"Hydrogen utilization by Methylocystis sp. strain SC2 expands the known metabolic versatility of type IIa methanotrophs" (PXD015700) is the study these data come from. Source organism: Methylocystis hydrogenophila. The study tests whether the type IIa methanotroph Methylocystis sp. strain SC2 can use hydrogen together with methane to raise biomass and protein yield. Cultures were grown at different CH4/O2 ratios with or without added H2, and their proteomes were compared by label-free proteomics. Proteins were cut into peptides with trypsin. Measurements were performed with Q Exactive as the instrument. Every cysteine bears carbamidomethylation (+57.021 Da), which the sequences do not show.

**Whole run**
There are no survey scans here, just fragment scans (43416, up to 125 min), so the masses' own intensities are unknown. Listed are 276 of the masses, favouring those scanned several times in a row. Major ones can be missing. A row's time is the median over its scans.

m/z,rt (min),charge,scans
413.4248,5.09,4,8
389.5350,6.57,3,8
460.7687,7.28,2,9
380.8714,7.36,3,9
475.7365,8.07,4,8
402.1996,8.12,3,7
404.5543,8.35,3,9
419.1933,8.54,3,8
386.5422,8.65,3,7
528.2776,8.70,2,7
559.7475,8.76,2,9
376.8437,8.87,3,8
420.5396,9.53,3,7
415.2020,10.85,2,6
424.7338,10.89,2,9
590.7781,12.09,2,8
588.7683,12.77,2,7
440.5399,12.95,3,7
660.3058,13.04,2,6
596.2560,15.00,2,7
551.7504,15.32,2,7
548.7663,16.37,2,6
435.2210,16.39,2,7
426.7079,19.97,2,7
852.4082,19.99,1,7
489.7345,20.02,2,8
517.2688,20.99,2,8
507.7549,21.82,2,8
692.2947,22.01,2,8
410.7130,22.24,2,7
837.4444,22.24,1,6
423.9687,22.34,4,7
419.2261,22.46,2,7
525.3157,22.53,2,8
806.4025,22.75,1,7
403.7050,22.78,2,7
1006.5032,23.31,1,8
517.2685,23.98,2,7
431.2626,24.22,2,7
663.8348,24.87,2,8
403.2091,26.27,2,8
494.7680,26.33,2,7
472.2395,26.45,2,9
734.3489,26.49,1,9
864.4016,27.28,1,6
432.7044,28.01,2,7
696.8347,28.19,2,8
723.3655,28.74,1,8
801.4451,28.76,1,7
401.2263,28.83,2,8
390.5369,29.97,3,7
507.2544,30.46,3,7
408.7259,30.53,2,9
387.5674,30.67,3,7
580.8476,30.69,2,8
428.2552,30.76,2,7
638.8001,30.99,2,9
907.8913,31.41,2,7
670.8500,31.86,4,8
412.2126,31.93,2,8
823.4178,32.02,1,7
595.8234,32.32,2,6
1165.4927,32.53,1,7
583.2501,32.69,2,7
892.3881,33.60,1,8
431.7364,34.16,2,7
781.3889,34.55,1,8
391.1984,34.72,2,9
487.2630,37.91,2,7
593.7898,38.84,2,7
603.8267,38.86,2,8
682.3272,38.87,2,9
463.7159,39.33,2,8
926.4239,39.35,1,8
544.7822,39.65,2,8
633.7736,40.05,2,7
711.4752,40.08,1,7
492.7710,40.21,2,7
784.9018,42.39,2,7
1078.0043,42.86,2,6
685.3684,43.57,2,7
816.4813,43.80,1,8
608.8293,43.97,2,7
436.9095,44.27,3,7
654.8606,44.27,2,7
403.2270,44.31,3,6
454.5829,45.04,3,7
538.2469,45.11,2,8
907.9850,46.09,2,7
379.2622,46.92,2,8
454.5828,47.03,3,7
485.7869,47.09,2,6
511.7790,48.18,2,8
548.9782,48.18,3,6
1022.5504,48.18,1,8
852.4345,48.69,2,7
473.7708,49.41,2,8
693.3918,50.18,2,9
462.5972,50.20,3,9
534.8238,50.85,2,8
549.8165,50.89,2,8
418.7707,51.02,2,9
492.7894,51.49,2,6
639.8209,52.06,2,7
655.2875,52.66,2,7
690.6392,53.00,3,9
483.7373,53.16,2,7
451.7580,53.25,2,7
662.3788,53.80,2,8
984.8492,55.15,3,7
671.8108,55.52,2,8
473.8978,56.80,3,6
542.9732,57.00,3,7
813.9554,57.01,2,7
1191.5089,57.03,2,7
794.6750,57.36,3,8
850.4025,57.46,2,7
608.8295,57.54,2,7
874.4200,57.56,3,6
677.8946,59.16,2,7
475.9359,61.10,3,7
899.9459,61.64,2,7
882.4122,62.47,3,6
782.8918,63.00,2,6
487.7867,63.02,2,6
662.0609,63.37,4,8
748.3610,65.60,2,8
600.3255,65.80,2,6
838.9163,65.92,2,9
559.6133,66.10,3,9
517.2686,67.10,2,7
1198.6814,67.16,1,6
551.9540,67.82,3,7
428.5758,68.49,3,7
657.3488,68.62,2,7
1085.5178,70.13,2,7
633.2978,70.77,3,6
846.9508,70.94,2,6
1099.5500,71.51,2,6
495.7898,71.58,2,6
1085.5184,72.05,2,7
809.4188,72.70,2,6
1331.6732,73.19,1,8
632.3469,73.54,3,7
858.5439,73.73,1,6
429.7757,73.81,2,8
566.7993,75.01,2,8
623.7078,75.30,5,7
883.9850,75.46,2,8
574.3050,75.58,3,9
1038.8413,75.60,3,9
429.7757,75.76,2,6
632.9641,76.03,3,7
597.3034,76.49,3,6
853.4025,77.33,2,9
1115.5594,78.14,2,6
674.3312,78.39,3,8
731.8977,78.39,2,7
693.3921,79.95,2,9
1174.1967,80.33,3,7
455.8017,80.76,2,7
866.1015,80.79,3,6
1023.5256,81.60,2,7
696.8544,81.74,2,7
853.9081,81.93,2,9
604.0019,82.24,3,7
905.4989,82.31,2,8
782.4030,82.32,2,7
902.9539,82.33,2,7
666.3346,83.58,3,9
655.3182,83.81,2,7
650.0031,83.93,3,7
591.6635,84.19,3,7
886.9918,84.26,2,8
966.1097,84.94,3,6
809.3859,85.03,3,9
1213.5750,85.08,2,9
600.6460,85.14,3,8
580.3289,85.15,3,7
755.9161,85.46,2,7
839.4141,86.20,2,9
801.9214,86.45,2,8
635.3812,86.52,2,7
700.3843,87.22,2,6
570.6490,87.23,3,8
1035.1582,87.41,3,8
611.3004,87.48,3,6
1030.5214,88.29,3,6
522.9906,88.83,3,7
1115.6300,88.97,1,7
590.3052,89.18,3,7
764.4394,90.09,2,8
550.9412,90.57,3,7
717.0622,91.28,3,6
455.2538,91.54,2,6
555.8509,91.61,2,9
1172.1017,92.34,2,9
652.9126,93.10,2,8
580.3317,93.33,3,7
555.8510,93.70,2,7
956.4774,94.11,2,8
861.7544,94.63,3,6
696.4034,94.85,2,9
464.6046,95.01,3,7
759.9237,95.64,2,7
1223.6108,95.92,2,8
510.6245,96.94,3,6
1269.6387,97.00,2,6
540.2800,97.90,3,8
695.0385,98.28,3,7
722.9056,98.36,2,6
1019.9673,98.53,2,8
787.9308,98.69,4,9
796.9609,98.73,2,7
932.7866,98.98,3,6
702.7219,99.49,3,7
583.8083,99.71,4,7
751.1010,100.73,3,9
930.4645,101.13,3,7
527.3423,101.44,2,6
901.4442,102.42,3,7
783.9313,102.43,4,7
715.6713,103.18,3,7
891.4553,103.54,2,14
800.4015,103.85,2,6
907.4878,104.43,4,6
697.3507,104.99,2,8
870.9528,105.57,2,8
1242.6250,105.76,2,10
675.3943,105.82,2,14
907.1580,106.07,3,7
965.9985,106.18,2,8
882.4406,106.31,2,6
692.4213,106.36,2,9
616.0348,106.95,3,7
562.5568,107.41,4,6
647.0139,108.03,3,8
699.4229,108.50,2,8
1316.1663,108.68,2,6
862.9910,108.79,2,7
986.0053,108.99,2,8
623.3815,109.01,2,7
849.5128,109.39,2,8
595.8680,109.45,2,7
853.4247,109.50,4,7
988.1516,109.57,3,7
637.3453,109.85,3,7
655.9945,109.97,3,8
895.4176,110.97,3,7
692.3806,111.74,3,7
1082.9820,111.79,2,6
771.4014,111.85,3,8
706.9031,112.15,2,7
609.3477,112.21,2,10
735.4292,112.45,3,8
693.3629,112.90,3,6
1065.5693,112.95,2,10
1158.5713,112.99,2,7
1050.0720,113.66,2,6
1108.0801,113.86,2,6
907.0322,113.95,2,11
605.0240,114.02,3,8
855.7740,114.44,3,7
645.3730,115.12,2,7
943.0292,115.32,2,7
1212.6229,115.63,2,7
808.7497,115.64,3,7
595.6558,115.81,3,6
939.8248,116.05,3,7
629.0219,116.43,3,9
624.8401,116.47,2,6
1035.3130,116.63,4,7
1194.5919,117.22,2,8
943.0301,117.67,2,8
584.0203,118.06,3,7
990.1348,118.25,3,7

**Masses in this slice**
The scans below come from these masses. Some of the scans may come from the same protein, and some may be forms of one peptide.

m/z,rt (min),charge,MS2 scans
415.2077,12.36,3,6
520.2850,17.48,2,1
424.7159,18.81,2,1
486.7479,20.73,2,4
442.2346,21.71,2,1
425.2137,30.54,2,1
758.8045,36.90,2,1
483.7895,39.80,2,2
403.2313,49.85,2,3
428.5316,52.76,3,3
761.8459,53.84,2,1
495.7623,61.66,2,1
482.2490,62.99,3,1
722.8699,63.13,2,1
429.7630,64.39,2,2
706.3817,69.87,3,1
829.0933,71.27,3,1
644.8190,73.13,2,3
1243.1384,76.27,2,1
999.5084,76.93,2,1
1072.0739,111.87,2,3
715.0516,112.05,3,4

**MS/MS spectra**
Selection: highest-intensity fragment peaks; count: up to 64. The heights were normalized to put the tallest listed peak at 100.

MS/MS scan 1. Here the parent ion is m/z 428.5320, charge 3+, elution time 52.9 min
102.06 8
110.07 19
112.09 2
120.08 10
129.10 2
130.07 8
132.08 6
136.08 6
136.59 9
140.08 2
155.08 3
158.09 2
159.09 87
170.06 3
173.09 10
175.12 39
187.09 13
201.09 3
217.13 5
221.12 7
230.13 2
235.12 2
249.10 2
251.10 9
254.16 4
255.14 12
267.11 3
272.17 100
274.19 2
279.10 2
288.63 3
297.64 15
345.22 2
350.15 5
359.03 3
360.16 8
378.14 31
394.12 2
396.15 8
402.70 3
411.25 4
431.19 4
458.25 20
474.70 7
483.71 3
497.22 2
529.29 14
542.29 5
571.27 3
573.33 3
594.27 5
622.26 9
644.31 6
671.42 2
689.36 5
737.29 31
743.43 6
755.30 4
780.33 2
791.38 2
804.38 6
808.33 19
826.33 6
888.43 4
Proposed sequence: EEHPFDAWPR 0.98
Protein: NirA family protein (F7D13_10495, A0ABX6EKJ8, Methylocystis rosea)
Peak annotations:
102.06 → a1
110.07 → immonium H
112.09 → immonium R-NH3
120.08 → immonium F
136.59 → y2++
158.09 → y1-NH3
159.09 → immonium W
175.12 → y1
221.12 → y3-NH3++
235.12 → int(HP)
249.10 → int(EH-H2O)
254.16 → y2-H2O
255.14 → y2-NH3
267.11 → int(EH)
272.17 → y2
378.14 → b3-H2O
396.15 → b3
431.19 → int(PFDA)
458.25 → y3
497.22 → int(HPFD)
529.29 → y4
622.26 → b5-H2O
737.29 → b6-H2O
755.30 → b6
791.38 → y6
808.33 → b7-H2O
826.33 → b7
888.43 → y7

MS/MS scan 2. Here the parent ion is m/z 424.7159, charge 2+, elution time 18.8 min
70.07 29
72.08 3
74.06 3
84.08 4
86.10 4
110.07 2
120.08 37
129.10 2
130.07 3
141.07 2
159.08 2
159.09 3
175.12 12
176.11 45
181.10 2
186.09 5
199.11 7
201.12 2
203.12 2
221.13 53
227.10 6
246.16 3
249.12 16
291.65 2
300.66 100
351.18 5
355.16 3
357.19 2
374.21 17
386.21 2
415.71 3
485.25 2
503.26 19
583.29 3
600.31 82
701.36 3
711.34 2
Proposed sequence: FTPEQAR 0.98
Protein: NirA family protein (F7D13_10495, A0ABX6EKJ8, Methylocystis rosea)
Peak annotations:
70.07 → immonium P
74.06 → immonium T
120.08 → immonium F
175.12 → y1
181.10 → int(TP-H2O)
199.11 → int(TP)
221.13 → a2
227.10 → int(PE)
246.16 → y2
249.12 → b2
291.65 → y5-H2O++
300.66 → y5++
351.18 → y6++
355.16 → int(PEQ)
357.19 → y3-NH3
374.21 → y3
415.71 → precursor-H2O++
485.25 → y4-H2O
503.26 → y4
583.29 → y5-NH3
600.31 → y5
701.36 → y6

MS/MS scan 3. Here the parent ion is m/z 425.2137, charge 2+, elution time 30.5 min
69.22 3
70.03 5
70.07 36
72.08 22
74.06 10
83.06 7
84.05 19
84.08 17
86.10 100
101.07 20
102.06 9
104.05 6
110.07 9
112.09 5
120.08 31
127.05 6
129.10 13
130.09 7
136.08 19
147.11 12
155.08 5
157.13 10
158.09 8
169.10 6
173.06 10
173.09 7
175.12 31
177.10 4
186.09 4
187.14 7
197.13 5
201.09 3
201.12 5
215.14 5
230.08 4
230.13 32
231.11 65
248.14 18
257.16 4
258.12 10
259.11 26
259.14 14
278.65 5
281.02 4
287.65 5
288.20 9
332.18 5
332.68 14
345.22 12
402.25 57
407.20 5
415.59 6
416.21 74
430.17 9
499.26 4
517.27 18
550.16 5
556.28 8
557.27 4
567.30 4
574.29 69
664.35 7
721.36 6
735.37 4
Proposed sequence: QFGDGGLR 0.99
Protein: NirA family protein (F7D13_10495, A0ABX6EKJ8, Methylocystis rosea)
Peak annotations:
84.05 → immonium Q-NH3
86.10 → immonium L/I
101.07 → a1
112.09 → immonium R-NH3
120.08 → immonium F
158.09 → y1-NH3
173.06 → int(GD)
175.12 → y1
230.08 → int(GDG)
248.14 → a2
258.12 → b2-H2O
259.11 → b2-NH3
259.14 → y5++
278.65 → y6-H2O++
287.65 → y6++
288.20 → y2
345.22 → y3
402.25 → y4
416.21 → precursor-H2O++
430.17 → b4-H2O
499.26 → y5-H2O
517.27 → y5
556.28 → y6-H2O
557.27 → y6-NH3
574.29 → y6
721.36 → y7

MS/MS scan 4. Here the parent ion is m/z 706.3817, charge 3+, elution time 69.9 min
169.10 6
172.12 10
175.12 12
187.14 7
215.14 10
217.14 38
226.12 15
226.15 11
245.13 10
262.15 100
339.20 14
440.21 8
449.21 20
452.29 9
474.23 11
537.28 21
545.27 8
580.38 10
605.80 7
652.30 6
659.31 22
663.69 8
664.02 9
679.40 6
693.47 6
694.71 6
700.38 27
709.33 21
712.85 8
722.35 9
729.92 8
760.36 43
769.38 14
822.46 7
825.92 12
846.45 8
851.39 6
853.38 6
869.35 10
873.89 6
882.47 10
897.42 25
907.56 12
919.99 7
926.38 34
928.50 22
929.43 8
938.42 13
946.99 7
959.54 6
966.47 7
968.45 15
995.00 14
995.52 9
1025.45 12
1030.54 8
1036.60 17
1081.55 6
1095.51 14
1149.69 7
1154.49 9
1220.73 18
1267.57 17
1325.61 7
Proposed sequence: KPQLIIVDELAHTNAPDSR 0.99
Protein: histidine kinase (LMG27198_44370, A0A9W6GZ05, Methylocystis echinoides)
Peak annotations:
169.10 → b3-NH3++
175.12 → y1
226.12 → int(PQ)
226.15 → b2
262.15 → y2
339.20 → int(PQL)
440.21 → y8-H2O++
449.21 → y8++
452.29 → int(PQLI)
474.23 → y4
545.27 → y5
580.38 → b5
605.80 → y11++
659.31 → y6
679.40 → b12++
693.47 → b6
700.38 → precursor-H2O+++
712.85 → y13++
729.92 → b13++
760.36 → y7
769.38 → y14++
822.46 → b15++
825.92 → y15++
882.47 → y16++
897.42 → y8
907.56 → b8
919.99 → b17-NH3++
928.50 → b17++
968.45 → y9
1036.60 → b9
1081.55 → y10
1149.69 → b10
1220.73 → b11
1325.61 → y12

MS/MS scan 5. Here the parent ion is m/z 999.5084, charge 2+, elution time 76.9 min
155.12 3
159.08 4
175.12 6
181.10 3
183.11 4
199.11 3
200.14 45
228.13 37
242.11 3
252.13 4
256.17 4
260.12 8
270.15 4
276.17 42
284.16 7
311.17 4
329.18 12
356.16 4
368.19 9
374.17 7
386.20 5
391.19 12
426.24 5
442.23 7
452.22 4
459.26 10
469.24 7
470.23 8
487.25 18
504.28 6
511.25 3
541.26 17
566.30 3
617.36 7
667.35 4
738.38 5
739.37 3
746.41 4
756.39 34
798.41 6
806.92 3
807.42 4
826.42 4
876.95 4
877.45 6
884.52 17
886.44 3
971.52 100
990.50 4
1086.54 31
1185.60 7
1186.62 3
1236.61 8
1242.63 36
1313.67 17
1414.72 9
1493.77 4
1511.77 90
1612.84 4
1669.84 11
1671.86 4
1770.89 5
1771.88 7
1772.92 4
Proposed sequence: NITGTPTAGVDPQELIDTR 0.90 or NITGTPTAGVDPQELLDTR 0.10
These differ only by I and L, which have the same mass.
Protein: NirA family protein (F7D13_10495, A0ABX6EKJ8, Methylocystis rosea)
Peak annotations (best match):
159.08 → int(TG)
175.12 → y1
181.10 → int(TP-H2O)
199.11 → int(TP)
200.14 → a2
228.13 → b2
242.11 → int(TGT-H2O)
252.13 → int(PTA-H2O)
260.12 → int(TGT)
270.15 → int(PTA)
276.17 → y2
311.17 → b3-H2O
329.18 → b3
368.19 → b4-H2O
374.17 → y3-NH3
386.20 → b4
391.19 → y3
426.24 → int(PTAGV)
459.26 → a5
469.24 → b5-H2O
470.23 → b5-NH3
487.25 → b5
504.28 → y4
541.26 → int(PTAGVD)
566.30 → b6-H2O
617.36 → y5
667.35 → b7-H2O
738.38 → b8-H2O
746.41 → y6
756.39 → b8
806.92 → y15++
807.42 → y15++ 13C
826.42 → y16-H2O++
876.95 → y17-H2O++
877.45 → y17-H2O++ 13C
971.52 → y8
990.50 → precursor-H2O++
1086.54 → y9
1242.63 → y11
1313.67 → y12
1414.72 → y13
1511.77 → y14
1669.84 → y16
1770.89 → y17
1771.88 → y17 13C

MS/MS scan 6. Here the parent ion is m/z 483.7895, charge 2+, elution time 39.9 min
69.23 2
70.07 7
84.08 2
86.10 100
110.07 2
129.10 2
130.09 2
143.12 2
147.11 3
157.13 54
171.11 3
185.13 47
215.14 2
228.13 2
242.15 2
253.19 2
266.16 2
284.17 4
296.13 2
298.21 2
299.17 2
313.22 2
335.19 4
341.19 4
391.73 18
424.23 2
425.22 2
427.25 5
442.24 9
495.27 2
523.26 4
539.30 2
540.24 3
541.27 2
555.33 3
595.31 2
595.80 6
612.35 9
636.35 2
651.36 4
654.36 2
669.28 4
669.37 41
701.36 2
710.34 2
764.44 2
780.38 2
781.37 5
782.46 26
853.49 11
Proposed sequence: LALGGITGHK 0.99
Protein: NirA family protein (F7D13_10495, A0ABX6EKJ8, Methylocystis rosea)
Peak annotations:
84.08 → immonium K-NH3
86.10 → immonium L/I
110.07 → immonium H
129.10 → y1-H2O
130.09 → y1-NH3
143.12 → int(LG-CO)
147.11 → y1
157.13 → a2
171.11 → int(LG)
185.13 → b2
215.14 → int(IT)
228.13 → int(LGG)
242.15 → int(ALG)
266.16 → y2-H2O
284.17 → y2
296.13 → int(TGH)
298.21 → b3
299.17 → int(ALGG)
335.19 → y7++
341.19 → y3
391.73 → y8++
424.23 → y4-H2O
425.22 → y4-NH3
427.25 → y9++
442.24 → y4
555.33 → y5
612.35 → y6
651.36 → y7-H2O
669.37 → y7
764.44 → y8-H2O
853.49 → y9

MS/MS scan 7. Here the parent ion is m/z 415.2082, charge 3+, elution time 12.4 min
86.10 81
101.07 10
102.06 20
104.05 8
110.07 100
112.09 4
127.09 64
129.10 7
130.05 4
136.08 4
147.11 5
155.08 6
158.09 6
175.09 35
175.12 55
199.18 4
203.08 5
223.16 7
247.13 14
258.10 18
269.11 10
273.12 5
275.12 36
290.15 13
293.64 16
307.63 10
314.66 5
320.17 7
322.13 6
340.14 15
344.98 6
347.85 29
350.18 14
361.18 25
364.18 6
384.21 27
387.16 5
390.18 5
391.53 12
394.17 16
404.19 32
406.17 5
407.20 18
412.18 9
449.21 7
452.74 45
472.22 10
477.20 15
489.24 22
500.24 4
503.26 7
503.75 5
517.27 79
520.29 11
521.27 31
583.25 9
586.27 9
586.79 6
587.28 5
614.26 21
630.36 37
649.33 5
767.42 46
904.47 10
Proposed sequence: AMHHHILNDR 0.99
Protein: NirA family protein (F7D13_10495, A0ABX6EKJ8, Methylocystis rosea)
Peak annotations:
86.10 → immonium L/I
104.05 → immonium M
110.07 → immonium H
112.09 → immonium R-NH3
158.09 → y1-NH3
175.09 → a2
175.12 → y1
203.08 → b2
247.13 → int(HH-CO)
269.11 → int(MH)
273.12 → y2-NH3
275.12 → int(HH)
290.15 → y2
307.63 → b5++
322.13 → b3-H2O
340.14 → b3
347.85 → y8+++
364.18 → b6++
384.21 → y6++
387.16 → y3-NH3
391.53 → y9+++
404.19 → y3
406.17 → int(MHH)
412.18 → int(HHH)
449.21 → a4
452.74 → y7++
477.20 → b4
500.24 → y4-NH3
517.27 → y4
521.27 → y8++
586.27 → a5
586.79 → y9++
614.26 → b5
630.36 → y5
767.42 → y6
904.47 → y7

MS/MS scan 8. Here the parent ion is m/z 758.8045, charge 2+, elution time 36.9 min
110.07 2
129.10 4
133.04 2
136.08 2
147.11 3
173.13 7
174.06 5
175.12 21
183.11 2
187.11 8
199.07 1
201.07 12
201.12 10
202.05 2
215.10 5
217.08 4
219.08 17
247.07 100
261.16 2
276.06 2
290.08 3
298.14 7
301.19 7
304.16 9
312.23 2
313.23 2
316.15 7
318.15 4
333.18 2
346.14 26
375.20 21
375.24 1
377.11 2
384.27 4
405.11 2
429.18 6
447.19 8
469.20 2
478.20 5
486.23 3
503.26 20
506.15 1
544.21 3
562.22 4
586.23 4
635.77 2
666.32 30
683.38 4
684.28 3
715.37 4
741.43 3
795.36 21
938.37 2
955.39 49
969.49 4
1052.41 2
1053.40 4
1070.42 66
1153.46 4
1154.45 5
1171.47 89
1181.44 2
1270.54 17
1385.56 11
Proposed sequence: MDVTDCEYQAER 0.99
Protein: Uncharacterized protein (EHO51_07885, A0A3G8M955, Methylocystis rosea)
Peak annotations:
133.04 → immonium C(cam)
136.08 → immonium Y
173.13 → int(VT-CO)
175.12 → y1
183.11 → int(VT-H2O)
187.11 → int(DV-CO)
199.07 → int(TD-H2O)
201.12 → int(VT)
215.10 → int(DV)
217.08 → int(TD)
219.08 → a2
247.07 → b2
276.06 → int(DC)
290.08 → int(CE)
298.14 → int(DVT-H2O)
304.16 → y2
316.15 → int(DVT)
318.15 → a3
346.14 → b3
375.20 → y3
377.11 → int(TDC)
405.11 → int(DCE)
429.18 → b4-H2O
447.19 → b4
469.20 → y7-H2O++
478.20 → y7++
486.23 → y4-NH3
503.26 → y4
506.15 → int(TDCE)
544.21 → b5-H2O
562.22 → b5
586.23 → y9++
635.77 → y10++
666.32 → y5
684.28 → y11-H2O++
795.36 → y6
938.37 → y7-NH3
955.39 → y7
1052.41 → y8-H2O
1053.40 → y8-NH3
1070.42 → y8
1153.46 → y9-H2O
1154.45 → y9-NH3
1171.47 → y9
1270.54 → y10
1385.56 → y11

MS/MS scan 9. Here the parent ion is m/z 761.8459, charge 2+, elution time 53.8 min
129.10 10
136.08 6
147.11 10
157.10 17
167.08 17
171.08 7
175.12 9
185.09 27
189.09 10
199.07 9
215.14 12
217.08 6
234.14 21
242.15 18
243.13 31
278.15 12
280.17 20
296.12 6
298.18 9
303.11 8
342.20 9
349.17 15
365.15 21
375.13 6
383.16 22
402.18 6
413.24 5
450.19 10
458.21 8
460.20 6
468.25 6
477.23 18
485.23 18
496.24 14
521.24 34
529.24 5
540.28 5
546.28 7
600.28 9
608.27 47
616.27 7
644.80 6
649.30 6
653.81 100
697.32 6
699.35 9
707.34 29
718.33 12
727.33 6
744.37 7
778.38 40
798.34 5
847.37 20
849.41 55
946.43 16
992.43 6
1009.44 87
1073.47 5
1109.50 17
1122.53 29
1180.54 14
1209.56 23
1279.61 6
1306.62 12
Proposed sequence: ESPSLCAAVMQN(+0.98)SK 0.98
Protein: Crp/Fnr family transcriptional regulator (EHO51_14995, A0A3G8M7H3, Methylocystis rosea)
Peak annotations:
129.10 → y1-H2O
147.11 → y1
157.10 → int(SP-CO)
167.08 → int(SP-H2O)
185.09 → int(SP)
189.09 → a2
199.07 → b2-H2O
217.08 → b2
234.14 → y2
242.15 → int(AAV)
280.17 → int(PSL-H2O)
296.12 → b3-H2O
298.18 → int(PSL)
303.11 → int(CAA)
349.17 → y3
375.13 → int(MQN(+0.98))
383.16 → b4-H2O
402.18 → int(CAAV)
458.21 → int(PSLC)
460.20 → y4-NH3
477.23 → y4
496.24 → b5-H2O
529.24 → int(PSLCA)
600.28 → int(PSLCAA)
608.27 → y5
644.80 → y12-H2O++
653.81 → y12++
697.32 → y13++
707.34 → y6
778.38 → y7
798.34 → b8-H2O
849.41 → y8
992.43 → y9-NH3
1009.44 → y9
1122.53 → y10
1209.56 → y11
1306.62 → y12

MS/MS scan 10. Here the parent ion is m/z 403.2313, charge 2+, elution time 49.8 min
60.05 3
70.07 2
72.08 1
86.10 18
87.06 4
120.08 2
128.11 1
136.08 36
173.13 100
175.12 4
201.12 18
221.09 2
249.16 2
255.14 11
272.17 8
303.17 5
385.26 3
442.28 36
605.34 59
Proposed sequence: SLYGLPR 0.99
Protein: NirA family protein (F7D13_10495, A0ABX6EKJ8, Methylocystis rosea)
Peak annotations:
60.05 → a1
70.07 → immonium P
86.10 → immonium L/I
136.08 → immonium Y
173.13 → a2
175.12 → y1
201.12 → b2
221.09 → int(YG)
255.14 → y2-NH3
272.17 → y2
303.17 → y5++
385.26 → y3
442.28 → y4
605.34 → y5

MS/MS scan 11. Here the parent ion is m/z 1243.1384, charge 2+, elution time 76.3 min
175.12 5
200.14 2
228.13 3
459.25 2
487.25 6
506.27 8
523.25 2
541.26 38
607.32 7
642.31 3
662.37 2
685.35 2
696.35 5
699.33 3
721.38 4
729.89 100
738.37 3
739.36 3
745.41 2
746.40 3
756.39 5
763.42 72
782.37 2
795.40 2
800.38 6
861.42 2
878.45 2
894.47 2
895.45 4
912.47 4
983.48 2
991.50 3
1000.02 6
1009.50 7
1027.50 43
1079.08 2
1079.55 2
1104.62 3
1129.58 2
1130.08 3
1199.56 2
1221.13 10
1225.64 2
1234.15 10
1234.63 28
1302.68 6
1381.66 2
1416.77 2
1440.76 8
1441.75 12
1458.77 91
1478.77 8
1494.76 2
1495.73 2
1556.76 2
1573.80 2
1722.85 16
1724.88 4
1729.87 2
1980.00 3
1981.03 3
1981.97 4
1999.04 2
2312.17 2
Against scan 5, this peptide measures about 487.26 Da heavier. The peaks in common include scan 5's b2, b5, b8 and y1. Moved by the same mass: that scan's y2 to 763.42 (y6 here), y3 to 878.45 (y7 here), y5 to 1104.62 (y9 here), y8 to 1458.77 (y12 here), y9 to 1573.80 (y13 here).
Proposed sequence: NITGTPTAGVDPQELIDTRPYAR 0.60 or NITGTPTAGVDPQELLDTRPYAR 0.35
These differ only by I and L, which have the same mass.
Protein: NirA family protein (F7D13_10495, A0ABX6EKJ8, Methylocystis rosea)
Peak annotations (best match):
175.12 → y1
200.14 → a2
228.13 → b2
459.25 → a5
487.25 → b5
506.27 → y4
541.26 → int(PTAGVD)
662.37 → y5
685.35 → b7
696.35 → int(PQELID)
721.38 → y12-NH3++
729.89 → y12++
738.37 → b8-H2O
739.36 → b8-NH3
745.41 → y6-H2O
746.40 → y6-NH3
756.39 → b8
763.42 → y6
795.40 → b9-H2O
861.42 → y7-NH3
878.45 → y7
894.47 → b10-H2O
895.45 → b10-NH3
912.47 → b10
991.50 → y18-NH3++
1000.02 → y18++
1009.50 → b11-H2O
1027.50 → b11
1104.62 → y9
1129.58 → y21++
1130.08 → y21++ 13C
1234.63 → precursor-NH3++
1381.66 → b14
1440.76 → y12-H2O
1441.75 → y12-NH3
1458.77 → y12
1494.76 → b15
1556.76 → y13-NH3
1573.80 → y13
1722.85 → b17
1980.00 → b19
1981.03 → y18-H2O
1999.04 → y18

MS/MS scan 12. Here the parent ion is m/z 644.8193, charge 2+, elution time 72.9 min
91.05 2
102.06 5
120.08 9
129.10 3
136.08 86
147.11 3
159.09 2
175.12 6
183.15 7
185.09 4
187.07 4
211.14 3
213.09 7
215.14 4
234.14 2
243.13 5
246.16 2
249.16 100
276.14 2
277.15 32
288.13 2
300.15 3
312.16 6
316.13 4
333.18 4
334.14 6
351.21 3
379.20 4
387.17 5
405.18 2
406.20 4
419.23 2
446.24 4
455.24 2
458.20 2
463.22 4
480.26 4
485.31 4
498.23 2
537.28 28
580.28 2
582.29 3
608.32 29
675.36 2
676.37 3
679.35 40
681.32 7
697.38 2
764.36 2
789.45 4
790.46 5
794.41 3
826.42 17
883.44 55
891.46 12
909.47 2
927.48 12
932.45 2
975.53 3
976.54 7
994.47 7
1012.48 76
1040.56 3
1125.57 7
Proposed sequence: YLEGFAAGFSAR 0.99
Protein: NirA family protein (F7D13_10495, A0ABX6EKJ8, Methylocystis rosea)
Peak annotations:
102.06 → immonium E
120.08 → immonium F
136.08 → immonium Y
175.12 → y1
187.07 → int(EG)
215.14 → int(LE-CO)
243.13 → int(LE)
246.16 → y2
249.16 → a2
276.14 → int(GFA)
277.15 → b2
300.15 → int(LEG)
316.13 → int(EGF-H2O)
334.14 → int(EGF)
405.18 → int(EGFA)
406.20 → b3
463.22 → b4
480.26 → y4
498.23 → y10-NH3++
537.28 → y5
608.32 → y6
679.35 → y7
681.32 → b6
826.42 → y8
883.44 → y9
994.47 → y10-H2O
1012.48 → y10
1125.57 → y11

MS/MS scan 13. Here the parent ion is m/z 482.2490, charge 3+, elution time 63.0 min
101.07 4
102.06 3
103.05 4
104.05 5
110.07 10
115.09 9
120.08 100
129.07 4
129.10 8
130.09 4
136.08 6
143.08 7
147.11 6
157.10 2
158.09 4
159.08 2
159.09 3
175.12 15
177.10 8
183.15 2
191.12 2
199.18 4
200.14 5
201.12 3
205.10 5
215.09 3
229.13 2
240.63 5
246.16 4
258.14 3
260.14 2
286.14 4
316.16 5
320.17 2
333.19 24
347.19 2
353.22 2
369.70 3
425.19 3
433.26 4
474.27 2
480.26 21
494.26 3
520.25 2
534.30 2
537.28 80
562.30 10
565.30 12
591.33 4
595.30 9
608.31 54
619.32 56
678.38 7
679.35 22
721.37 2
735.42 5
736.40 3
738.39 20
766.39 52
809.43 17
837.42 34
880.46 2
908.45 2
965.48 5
Compared with scan 12, this peptide measures about 156.10 Da heavier. Shared peaks include scan 12's y1, y2, y4, y5, y6 and y7. Shifted by that mass: scan 12's b2 to 433.26 (b3 here), b3 to 562.30 (b4 here), b4 to 619.32 (b5 here), b6 to 837.42 (b7 here).
Proposed sequence: RYLEGFAAGFSAR 0.99
Protein: NirA family protein (F7D13_10495, A0ABX6EKJ8, Methylocystis rosea)
Peak annotations:
101.07 → int(AG-CO)
102.06 → immonium E
115.09 → int(AA-CO)
120.08 → immonium F
129.07 → int(AG)
136.08 → immonium Y
143.08 → int(AA)
158.09 → y1-NH3
159.08 → int(SA)
175.12 → y1
177.10 → int(GF-CO)
205.10 → int(GF)
229.13 → y2-NH3
240.63 → y4++
246.16 → y2
260.14 → y5-H2O++
316.16 → y3-NH3
320.17 → b2
333.19 → y3
433.26 → b3
480.26 → y4
520.25 → y5-NH3
534.30 → a4
537.28 → y5
562.30 → b4
591.33 → a5
608.31 → y6
619.32 → b5
679.35 → y7
738.39 → a6
766.39 → b6
809.43 → a7
837.42 → b7
965.48 → b9

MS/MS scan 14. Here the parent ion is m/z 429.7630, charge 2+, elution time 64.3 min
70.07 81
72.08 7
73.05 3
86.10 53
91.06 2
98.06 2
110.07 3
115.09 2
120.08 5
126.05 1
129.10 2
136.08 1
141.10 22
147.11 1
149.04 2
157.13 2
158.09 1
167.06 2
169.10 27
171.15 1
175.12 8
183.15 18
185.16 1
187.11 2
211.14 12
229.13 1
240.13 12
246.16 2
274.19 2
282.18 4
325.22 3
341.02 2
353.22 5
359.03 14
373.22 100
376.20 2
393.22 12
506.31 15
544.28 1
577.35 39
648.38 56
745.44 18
Proposed sequence: LPAALFAR 0.99
Protein: Crp/Fnr family transcriptional regulator (EHO51_14995, A0A3G8M7H3, Methylocystis rosea)
Peak annotations:
70.07 → immonium P
86.10 → immonium L/I
120.08 → immonium F
141.10 → int(PA-CO)
158.09 → y1-NH3
169.10 → int(PA)
175.12 → y1
183.15 → a2
211.14 → b2
229.13 → y2-NH3
240.13 → int(PAA)
246.16 → y2
282.18 → b3
325.22 → a4
353.22 → b4
373.22 → y7++
376.20 → y3-NH3
393.22 → y3
506.31 → y4
577.35 → y5
648.38 → y6
745.44 → y7

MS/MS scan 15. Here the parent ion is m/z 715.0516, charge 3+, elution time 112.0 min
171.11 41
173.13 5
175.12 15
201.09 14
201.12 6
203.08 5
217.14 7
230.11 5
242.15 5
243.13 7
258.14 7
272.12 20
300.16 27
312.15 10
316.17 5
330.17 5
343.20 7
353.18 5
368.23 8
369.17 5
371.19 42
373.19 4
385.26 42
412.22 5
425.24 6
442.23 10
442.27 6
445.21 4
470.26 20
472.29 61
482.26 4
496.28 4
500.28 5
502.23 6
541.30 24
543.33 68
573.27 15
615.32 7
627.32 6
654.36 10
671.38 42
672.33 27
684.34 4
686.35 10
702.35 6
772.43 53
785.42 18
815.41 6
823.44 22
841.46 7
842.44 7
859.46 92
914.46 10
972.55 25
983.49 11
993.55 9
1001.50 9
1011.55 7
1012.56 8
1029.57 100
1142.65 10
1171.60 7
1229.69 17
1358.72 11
Proposed sequence: VAESVAMIEALGLSTQASPIR 0.99
Protein: NirA family protein (F7D13_10495, A0ABX6EKJ8, Methylocystis rosea)
Peak annotations:
171.11 → b2
173.13 → int(LS-CO)
175.12 → y1
201.09 → int(AE)
201.12 → int(LS)
203.08 → int(AM)
230.11 → int(TQ)
242.15 → int(ALG)
243.13 → int(IE)
258.14 → int(SVA)
300.16 → b3
316.17 → int(AMI)
368.23 → y3-NH3
369.17 → b4-H2O
371.19 → int(EALG)
385.26 → y3
445.21 → int(AMIE)
472.29 → y4
543.33 → y5
671.38 → y6
772.43 → y7
785.42 → y15-NH3++
841.46 → y8-H2O
842.44 → y8-NH3
859.46 → y8
972.55 → y9
983.49 → b10-H2O
1001.50 → b10
1011.55 → y10-H2O
1012.56 → y10-H2O 13C
1029.57 → y10
1142.65 → y11
1171.60 → b12

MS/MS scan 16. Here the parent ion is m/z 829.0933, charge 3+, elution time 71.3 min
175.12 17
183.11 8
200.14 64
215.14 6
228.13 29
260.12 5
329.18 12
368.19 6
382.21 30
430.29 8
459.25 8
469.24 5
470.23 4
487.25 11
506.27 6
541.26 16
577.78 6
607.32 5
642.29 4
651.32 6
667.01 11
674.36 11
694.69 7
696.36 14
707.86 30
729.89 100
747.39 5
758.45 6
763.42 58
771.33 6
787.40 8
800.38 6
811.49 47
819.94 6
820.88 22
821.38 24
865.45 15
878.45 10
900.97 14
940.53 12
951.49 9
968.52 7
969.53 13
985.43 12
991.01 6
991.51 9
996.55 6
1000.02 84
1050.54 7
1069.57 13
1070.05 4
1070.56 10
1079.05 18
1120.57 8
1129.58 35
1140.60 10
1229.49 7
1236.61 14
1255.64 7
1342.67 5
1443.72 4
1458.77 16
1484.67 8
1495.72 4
Against scan 5, the neutral mass is about 487.26 Da heavier. Recurring here: that scan's b2, b3, b5 and y1. Moved by the same mass, divided by the ion's charge: scan 5's y2 to 763.42 (y6 here), y3 to 878.45 (y7 here), y8 to 1458.77 (y12 here), y15++ to 1050.54 (y19++ here).
Proposed sequence: NITGTPTAGVDPQELIDTRPYAR 0.60 or NITGTPTAGVDPQELLDTRPYAR 0.35
These differ only by I and L, which have the same mass.
Protein: NirA family protein (F7D13_10495, A0ABX6EKJ8, Methylocystis rosea)
Peak annotations (best match):
175.12 → y1
200.14 → a2
215.14 → int(IT)
228.13 → b2
260.12 → int(TGT)
329.18 → b3
368.19 → b4-H2O
382.21 → y6++
459.25 → a5
469.24 → b5-H2O
470.23 → b5-NH3
487.25 → b5
506.27 → y4
541.26 → int(PTAGVD)
696.36 → int(PQELID)
729.89 → y12++
763.42 → y6
787.40 → y13++
865.45 → y15++
878.45 → y7
900.97 → y16++
951.49 → y17++
991.01 → y18-H2O++
991.51 → y18-NH3++
1000.02 → y18++
1050.54 → y19++
1070.05 → y20-H2O++
1070.56 → y20-H2O++ 13C
1079.05 → y20++
1120.57 → b21++
1129.58 → y21++
1458.77 → y12

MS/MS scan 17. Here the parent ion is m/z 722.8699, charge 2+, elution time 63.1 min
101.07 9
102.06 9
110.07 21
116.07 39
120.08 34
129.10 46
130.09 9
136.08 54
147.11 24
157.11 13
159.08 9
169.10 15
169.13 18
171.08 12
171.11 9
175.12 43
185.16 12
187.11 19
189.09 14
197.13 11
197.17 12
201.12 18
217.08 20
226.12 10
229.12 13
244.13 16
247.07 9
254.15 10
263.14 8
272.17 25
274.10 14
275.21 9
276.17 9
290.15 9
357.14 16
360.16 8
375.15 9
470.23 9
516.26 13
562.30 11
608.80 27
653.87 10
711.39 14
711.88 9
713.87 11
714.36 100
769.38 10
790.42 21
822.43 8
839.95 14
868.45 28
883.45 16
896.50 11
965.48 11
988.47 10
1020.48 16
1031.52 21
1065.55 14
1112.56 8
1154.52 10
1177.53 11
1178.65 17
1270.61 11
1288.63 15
Same neutral mass as scan 13, at another charge and at about the same time. The peaks in common include scan 13's b4, b9 and y1.
Proposed sequence: RYLEGFAAGFSAR 0.90
Protein: NirA family protein (F7D13_10495, A0ABX6EKJ8, Methylocystis rosea)
Peak annotations:
102.06 → immonium E
120.08 → immonium F
136.08 → immonium Y
157.11 → y1-H2O
175.12 → y1
562.30 → b4
713.87 → precursor-H2O++
714.36 → precursor-NH3++
883.45 → y9
965.48 → b9
1112.56 → b10
1270.61 → b12
1288.63 → y12

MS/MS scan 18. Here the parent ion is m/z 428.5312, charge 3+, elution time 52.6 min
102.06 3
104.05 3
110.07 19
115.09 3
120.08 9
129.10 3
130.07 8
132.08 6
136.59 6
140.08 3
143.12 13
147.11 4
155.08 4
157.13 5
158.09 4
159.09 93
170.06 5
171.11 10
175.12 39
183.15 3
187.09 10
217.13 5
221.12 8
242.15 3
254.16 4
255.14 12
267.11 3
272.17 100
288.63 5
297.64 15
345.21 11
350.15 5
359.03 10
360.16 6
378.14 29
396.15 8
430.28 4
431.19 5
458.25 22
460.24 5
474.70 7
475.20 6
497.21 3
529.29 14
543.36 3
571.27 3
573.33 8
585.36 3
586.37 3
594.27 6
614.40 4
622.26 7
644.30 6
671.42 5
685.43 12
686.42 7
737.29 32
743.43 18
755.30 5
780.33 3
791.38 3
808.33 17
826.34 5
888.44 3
Same precursor as scan 1 and at about the same time. Recurring here: that scan's b7, y1, y2, y2++, y3, y4, y6 and y7.
Proposed sequence: EEHPFDAWPR 0.99
Protein: NirA family protein (F7D13_10495, A0ABX6EKJ8, Methylocystis rosea)
Peak annotations:
102.06 → a1
110.07 → immonium H
120.08 → immonium F
136.59 → y2++
158.09 → y1-NH3
159.09 → immonium W
175.12 → y1
221.12 → y3-NH3++
254.16 → y2-H2O
255.14 → y2-NH3
267.11 → int(EH)
272.17 → y2
378.14 → b3-H2O
396.15 → b3
431.19 → int(PFDA)
458.25 → y3
475.20 → b4-H2O
497.21 → int(HPFD)
529.29 → y4
622.26 → b5-H2O
737.29 → b6-H2O
755.30 → b6
791.38 → y6
808.33 → b7-H2O
826.34 → b7
888.44 → y7

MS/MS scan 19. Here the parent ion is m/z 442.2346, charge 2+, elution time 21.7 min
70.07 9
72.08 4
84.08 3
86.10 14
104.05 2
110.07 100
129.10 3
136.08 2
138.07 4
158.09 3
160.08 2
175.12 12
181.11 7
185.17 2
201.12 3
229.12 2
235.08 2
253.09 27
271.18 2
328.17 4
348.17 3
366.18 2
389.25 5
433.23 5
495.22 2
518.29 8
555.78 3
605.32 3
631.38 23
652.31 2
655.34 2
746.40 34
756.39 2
Proposed sequence: HDIETLR 0.99
Protein: NirA family protein (F7D13_10495, A0ABX6EKJ8, Methylocystis rosea)
Peak annotations:
86.10 → immonium L/I
110.07 → immonium H
158.09 → y1-NH3
175.12 → y1
201.12 → int(DI-CO)
229.12 → int(DI)
235.08 → b2-H2O
253.09 → b2
271.18 → y2-NH3
348.17 → b3-H2O
366.18 → b3
389.25 → y3
433.23 → precursor-H2O++
495.22 → b4
518.29 → y4
631.38 → y5
746.40 → y6

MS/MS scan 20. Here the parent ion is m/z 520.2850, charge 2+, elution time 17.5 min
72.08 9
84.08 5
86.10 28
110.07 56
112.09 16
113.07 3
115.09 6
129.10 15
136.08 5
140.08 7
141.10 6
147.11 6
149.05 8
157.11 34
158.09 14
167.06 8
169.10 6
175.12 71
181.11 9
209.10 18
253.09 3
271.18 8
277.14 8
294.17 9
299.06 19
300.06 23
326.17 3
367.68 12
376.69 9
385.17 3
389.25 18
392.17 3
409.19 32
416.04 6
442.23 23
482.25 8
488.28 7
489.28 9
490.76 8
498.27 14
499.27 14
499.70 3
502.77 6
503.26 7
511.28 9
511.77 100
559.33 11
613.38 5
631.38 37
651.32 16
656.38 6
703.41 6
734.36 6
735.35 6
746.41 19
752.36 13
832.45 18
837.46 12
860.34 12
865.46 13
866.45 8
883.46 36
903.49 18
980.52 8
Compared with scan 19, this peptide measures about 156.10 Da heavier. Recurring here: that scan's y1, y3, y5 and y6. Shifted by that mass: scan 19's b2 to 409.19 (b3 here), b4 to 651.32 (b5 here).
Proposed sequence: RHDIETLR 0.99
Protein: NirA family protein (F7D13_10495, A0ABX6EKJ8, Methylocystis rosea)
Peak annotations:
86.10 → immonium L/I
110.07 → immonium H
112.09 → immonium R-NH3
157.11 → y1-H2O
158.09 → y1-NH3
175.12 → y1
253.09 → int(HD)
271.18 → y2-NH3
277.14 → b2-NH3
294.17 → b2
326.17 → b5++
367.68 → b6-H2O++
376.69 → b6++
389.25 → y3
392.17 → b3-NH3
409.19 → b3
442.23 → y7++
511.28 → precursor-H2O++
511.77 → precursor-NH3++
631.38 → y5
651.32 → b5
734.36 → b6-H2O
735.35 → b6-NH3
746.41 → y6
752.36 → b6
837.46 → a7
865.46 → b7
883.46 → y7

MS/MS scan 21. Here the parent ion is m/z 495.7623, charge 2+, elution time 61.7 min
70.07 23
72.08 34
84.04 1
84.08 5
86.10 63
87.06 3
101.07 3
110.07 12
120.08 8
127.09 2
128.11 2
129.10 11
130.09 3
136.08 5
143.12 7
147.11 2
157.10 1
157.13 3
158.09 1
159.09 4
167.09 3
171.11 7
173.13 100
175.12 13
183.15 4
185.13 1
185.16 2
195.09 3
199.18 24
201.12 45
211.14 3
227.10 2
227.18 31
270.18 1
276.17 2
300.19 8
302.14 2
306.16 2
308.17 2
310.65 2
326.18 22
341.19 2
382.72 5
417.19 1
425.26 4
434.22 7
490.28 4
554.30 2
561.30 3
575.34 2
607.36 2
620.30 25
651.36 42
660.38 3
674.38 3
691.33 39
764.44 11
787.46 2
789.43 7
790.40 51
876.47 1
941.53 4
Proposed sequence: SIVAWQMR 0.99
Protein: Uncharacterized protein (EHO51_07885, A0A3G8M955, Methylocystis rosea)
Peak annotations:
72.08 → immonium V
84.04 → immonium Q-NH3
86.10 → immonium L/I
101.07 → immonium Q
143.12 → int(VA-CO)
158.09 → y1-NH3
159.09 → immonium W
171.11 → int(VA)
173.13 → a2
175.12 → y1
201.12 → b2
300.19 → b3
302.14 → y4-NH3++
306.16 → y2
310.65 → y4++
417.19 → y3-NH3
434.22 → y3
620.30 → y4
691.33 → y5
790.40 → y6
Another precursor seems to contribute: LLLPELHR/2 at m/z 495.81, with b2 227.18, y3 425.26, y4 554.30, y5 651.36, y6 764.44

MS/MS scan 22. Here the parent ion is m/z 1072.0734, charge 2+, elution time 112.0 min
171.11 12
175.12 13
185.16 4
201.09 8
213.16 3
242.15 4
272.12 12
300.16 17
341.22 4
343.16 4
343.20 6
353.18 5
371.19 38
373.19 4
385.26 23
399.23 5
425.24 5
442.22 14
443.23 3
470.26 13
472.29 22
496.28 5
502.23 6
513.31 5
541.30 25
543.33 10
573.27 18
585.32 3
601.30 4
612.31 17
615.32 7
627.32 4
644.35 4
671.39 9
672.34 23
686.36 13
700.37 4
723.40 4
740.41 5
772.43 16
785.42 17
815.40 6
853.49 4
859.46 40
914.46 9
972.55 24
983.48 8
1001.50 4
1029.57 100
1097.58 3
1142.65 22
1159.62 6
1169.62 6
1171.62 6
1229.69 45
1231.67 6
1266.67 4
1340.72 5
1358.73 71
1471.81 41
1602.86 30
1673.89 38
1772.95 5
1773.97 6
The same neutral mass as scan 15, at another charge and at about the same time. The peaks in common include scan 15's y4, y5, y6, y7, y8, y9, y10 and y11.
Proposed sequence: VAESVAMIEALGLSTQASPIR 0.98
Protein: NirA family protein (F7D13_10495, A0ABX6EKJ8, Methylocystis rosea)
Peak annotations:
171.11 → b2
175.12 → y1
242.15 → int(ALG)
300.16 → b3
371.19 → int(EALG)
385.26 → y3
472.29 → y4
543.33 → y5
671.39 → y6
772.43 → y7
785.42 → y15-NH3++
859.46 → y8
972.55 → y9
983.48 → b10-H2O
1001.50 → b10
1029.57 → y10
1142.65 → y11
1266.67 → b13-H2O

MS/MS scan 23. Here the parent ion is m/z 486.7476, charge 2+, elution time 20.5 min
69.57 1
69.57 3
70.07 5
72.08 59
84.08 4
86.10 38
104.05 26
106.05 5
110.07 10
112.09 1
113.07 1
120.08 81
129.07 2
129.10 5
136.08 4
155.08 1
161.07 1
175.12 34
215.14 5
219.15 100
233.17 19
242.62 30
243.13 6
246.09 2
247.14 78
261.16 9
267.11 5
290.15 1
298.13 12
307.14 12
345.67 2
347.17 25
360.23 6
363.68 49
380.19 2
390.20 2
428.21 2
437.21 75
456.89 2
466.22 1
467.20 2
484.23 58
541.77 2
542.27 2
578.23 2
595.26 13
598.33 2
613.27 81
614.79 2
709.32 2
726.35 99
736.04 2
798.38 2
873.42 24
Proposed sequence: VFIEHGDR 0.99
Protein: NirA family protein (F7D13_10495, A0ABX6EKJ8, Methylocystis rosea)
Peak annotations:
72.08 → immonium V
86.10 → immonium L/I
110.07 → immonium H
112.09 → immonium R-NH3
120.08 → immonium F
175.12 → y1
215.14 → int(IE-CO)
219.15 → a2
233.17 → int(FI-CO)
242.62 → y4++
243.13 → int(IE)
247.14 → b2
261.16 → int(FI)
267.11 → int(EH)
290.15 → y2
298.13 → y5-H2O++
307.14 → y5++
347.17 → y3
360.23 → b3
363.68 → y6++
380.19 → int(IEH)
390.20 → int(FIE)
428.21 → y7-H2O++
437.21 → y7++
466.22 → y4-H2O
467.20 → y4-NH3
484.23 → y4
595.26 → y5-H2O
613.27 → y5
709.32 → y6-NH3
726.35 → y6
798.38 → b7
873.42 → y7

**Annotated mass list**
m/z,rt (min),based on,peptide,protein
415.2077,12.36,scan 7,AMHHHILNDR,NirA family protein (A0ABX6EKJ8)
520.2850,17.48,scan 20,RHDIETLR,NirA family protein (A0ABX6EKJ8)
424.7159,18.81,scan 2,FTPEQAR,NirA family protein (A0ABX6EKJ8)
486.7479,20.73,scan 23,VFIEHGDR,NirA family protein (A0ABX6EKJ8)
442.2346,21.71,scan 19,HDIETLR,NirA family protein (A0ABX6EKJ8)
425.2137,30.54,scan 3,QFGDGGLR,NirA family protein (A0ABX6EKJ8)
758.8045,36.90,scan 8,MDVTDCEYQAER,Uncharacterized protein (A0A3G8M955)
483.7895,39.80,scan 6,LALGGITGHK,NirA family protein (A0ABX6EKJ8)
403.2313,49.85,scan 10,SLYGLPR,NirA family protein (A0ABX6EKJ8)
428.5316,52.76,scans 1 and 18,EEHPFDAWPR,NirA family protein (A0ABX6EKJ8)
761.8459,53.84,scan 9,ESPSLCAAVMQN(+0.98)SK,Crp/Fnr family transcriptional regulator (A0A3G8M7H3)
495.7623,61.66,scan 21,SIVAWQMR,Uncharacterized protein (A0A3G8M955)
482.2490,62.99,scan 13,RYLEGFAAGFSAR,NirA family protein (A0ABX6EKJ8)
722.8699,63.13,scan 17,RYLEGFAAGFSAR,NirA family protein (A0ABX6EKJ8)
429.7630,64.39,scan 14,LPAALFAR,Crp/Fnr family transcriptional regulator (A0A3G8M7H3)
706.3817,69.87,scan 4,KPQLIIVDELAHTNAPDSR,histidine kinase (A0A9W6GZ05)
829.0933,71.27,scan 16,NITGTPTAGVDPQELIDTRPYAR (I or L uncertain),NirA family protein (A0ABX6EKJ8)
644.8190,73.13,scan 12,YLEGFAAGFSAR,NirA family protein (A0ABX6EKJ8)
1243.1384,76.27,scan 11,NITGTPTAGVDPQELIDTRPYAR (I or L uncertain),NirA family protein (A0ABX6EKJ8)
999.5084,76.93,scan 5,NITGTPTAGVDPQELIDTR,NirA family protein (A0ABX6EKJ8)
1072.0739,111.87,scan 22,VAESVAMIEALGLSTQASPIR,NirA family protein (A0ABX6EKJ8)
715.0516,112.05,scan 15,VAESVAMIEALGLSTQASPIR,NirA family protein (A0ABX6EKJ8)

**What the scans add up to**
- Scans 1, 2, 3, 5, 6, 7, 10, 11, 12, 13, 15, 16, 17, 18, 19, 20, 22 and 23: 14 peptides of NirA family protein (F7D13_10495, A0ABX6EKJ8, Methylocystis rosea). These scans cover residues 11-23, 65-74, 181-220, 262-271, 296-303, 377-383, 391-398, 415-435 and 568-575 of its 584 residues.
- Scans 8 and 21: 2 peptides of Uncharacterized protein (EHO51_07885, A0A3G8M955, Methylocystis rosea). These scans cover residues 89-100 and 156-163 of its 165 residues.
- Scans 9 and 14: 2 peptides of Crp/Fnr family transcriptional regulator (EHO51_14995, A0A3G8M7H3, Methylocystis rosea). These scans cover residues 147-154 and 158-171 of its 284 residues.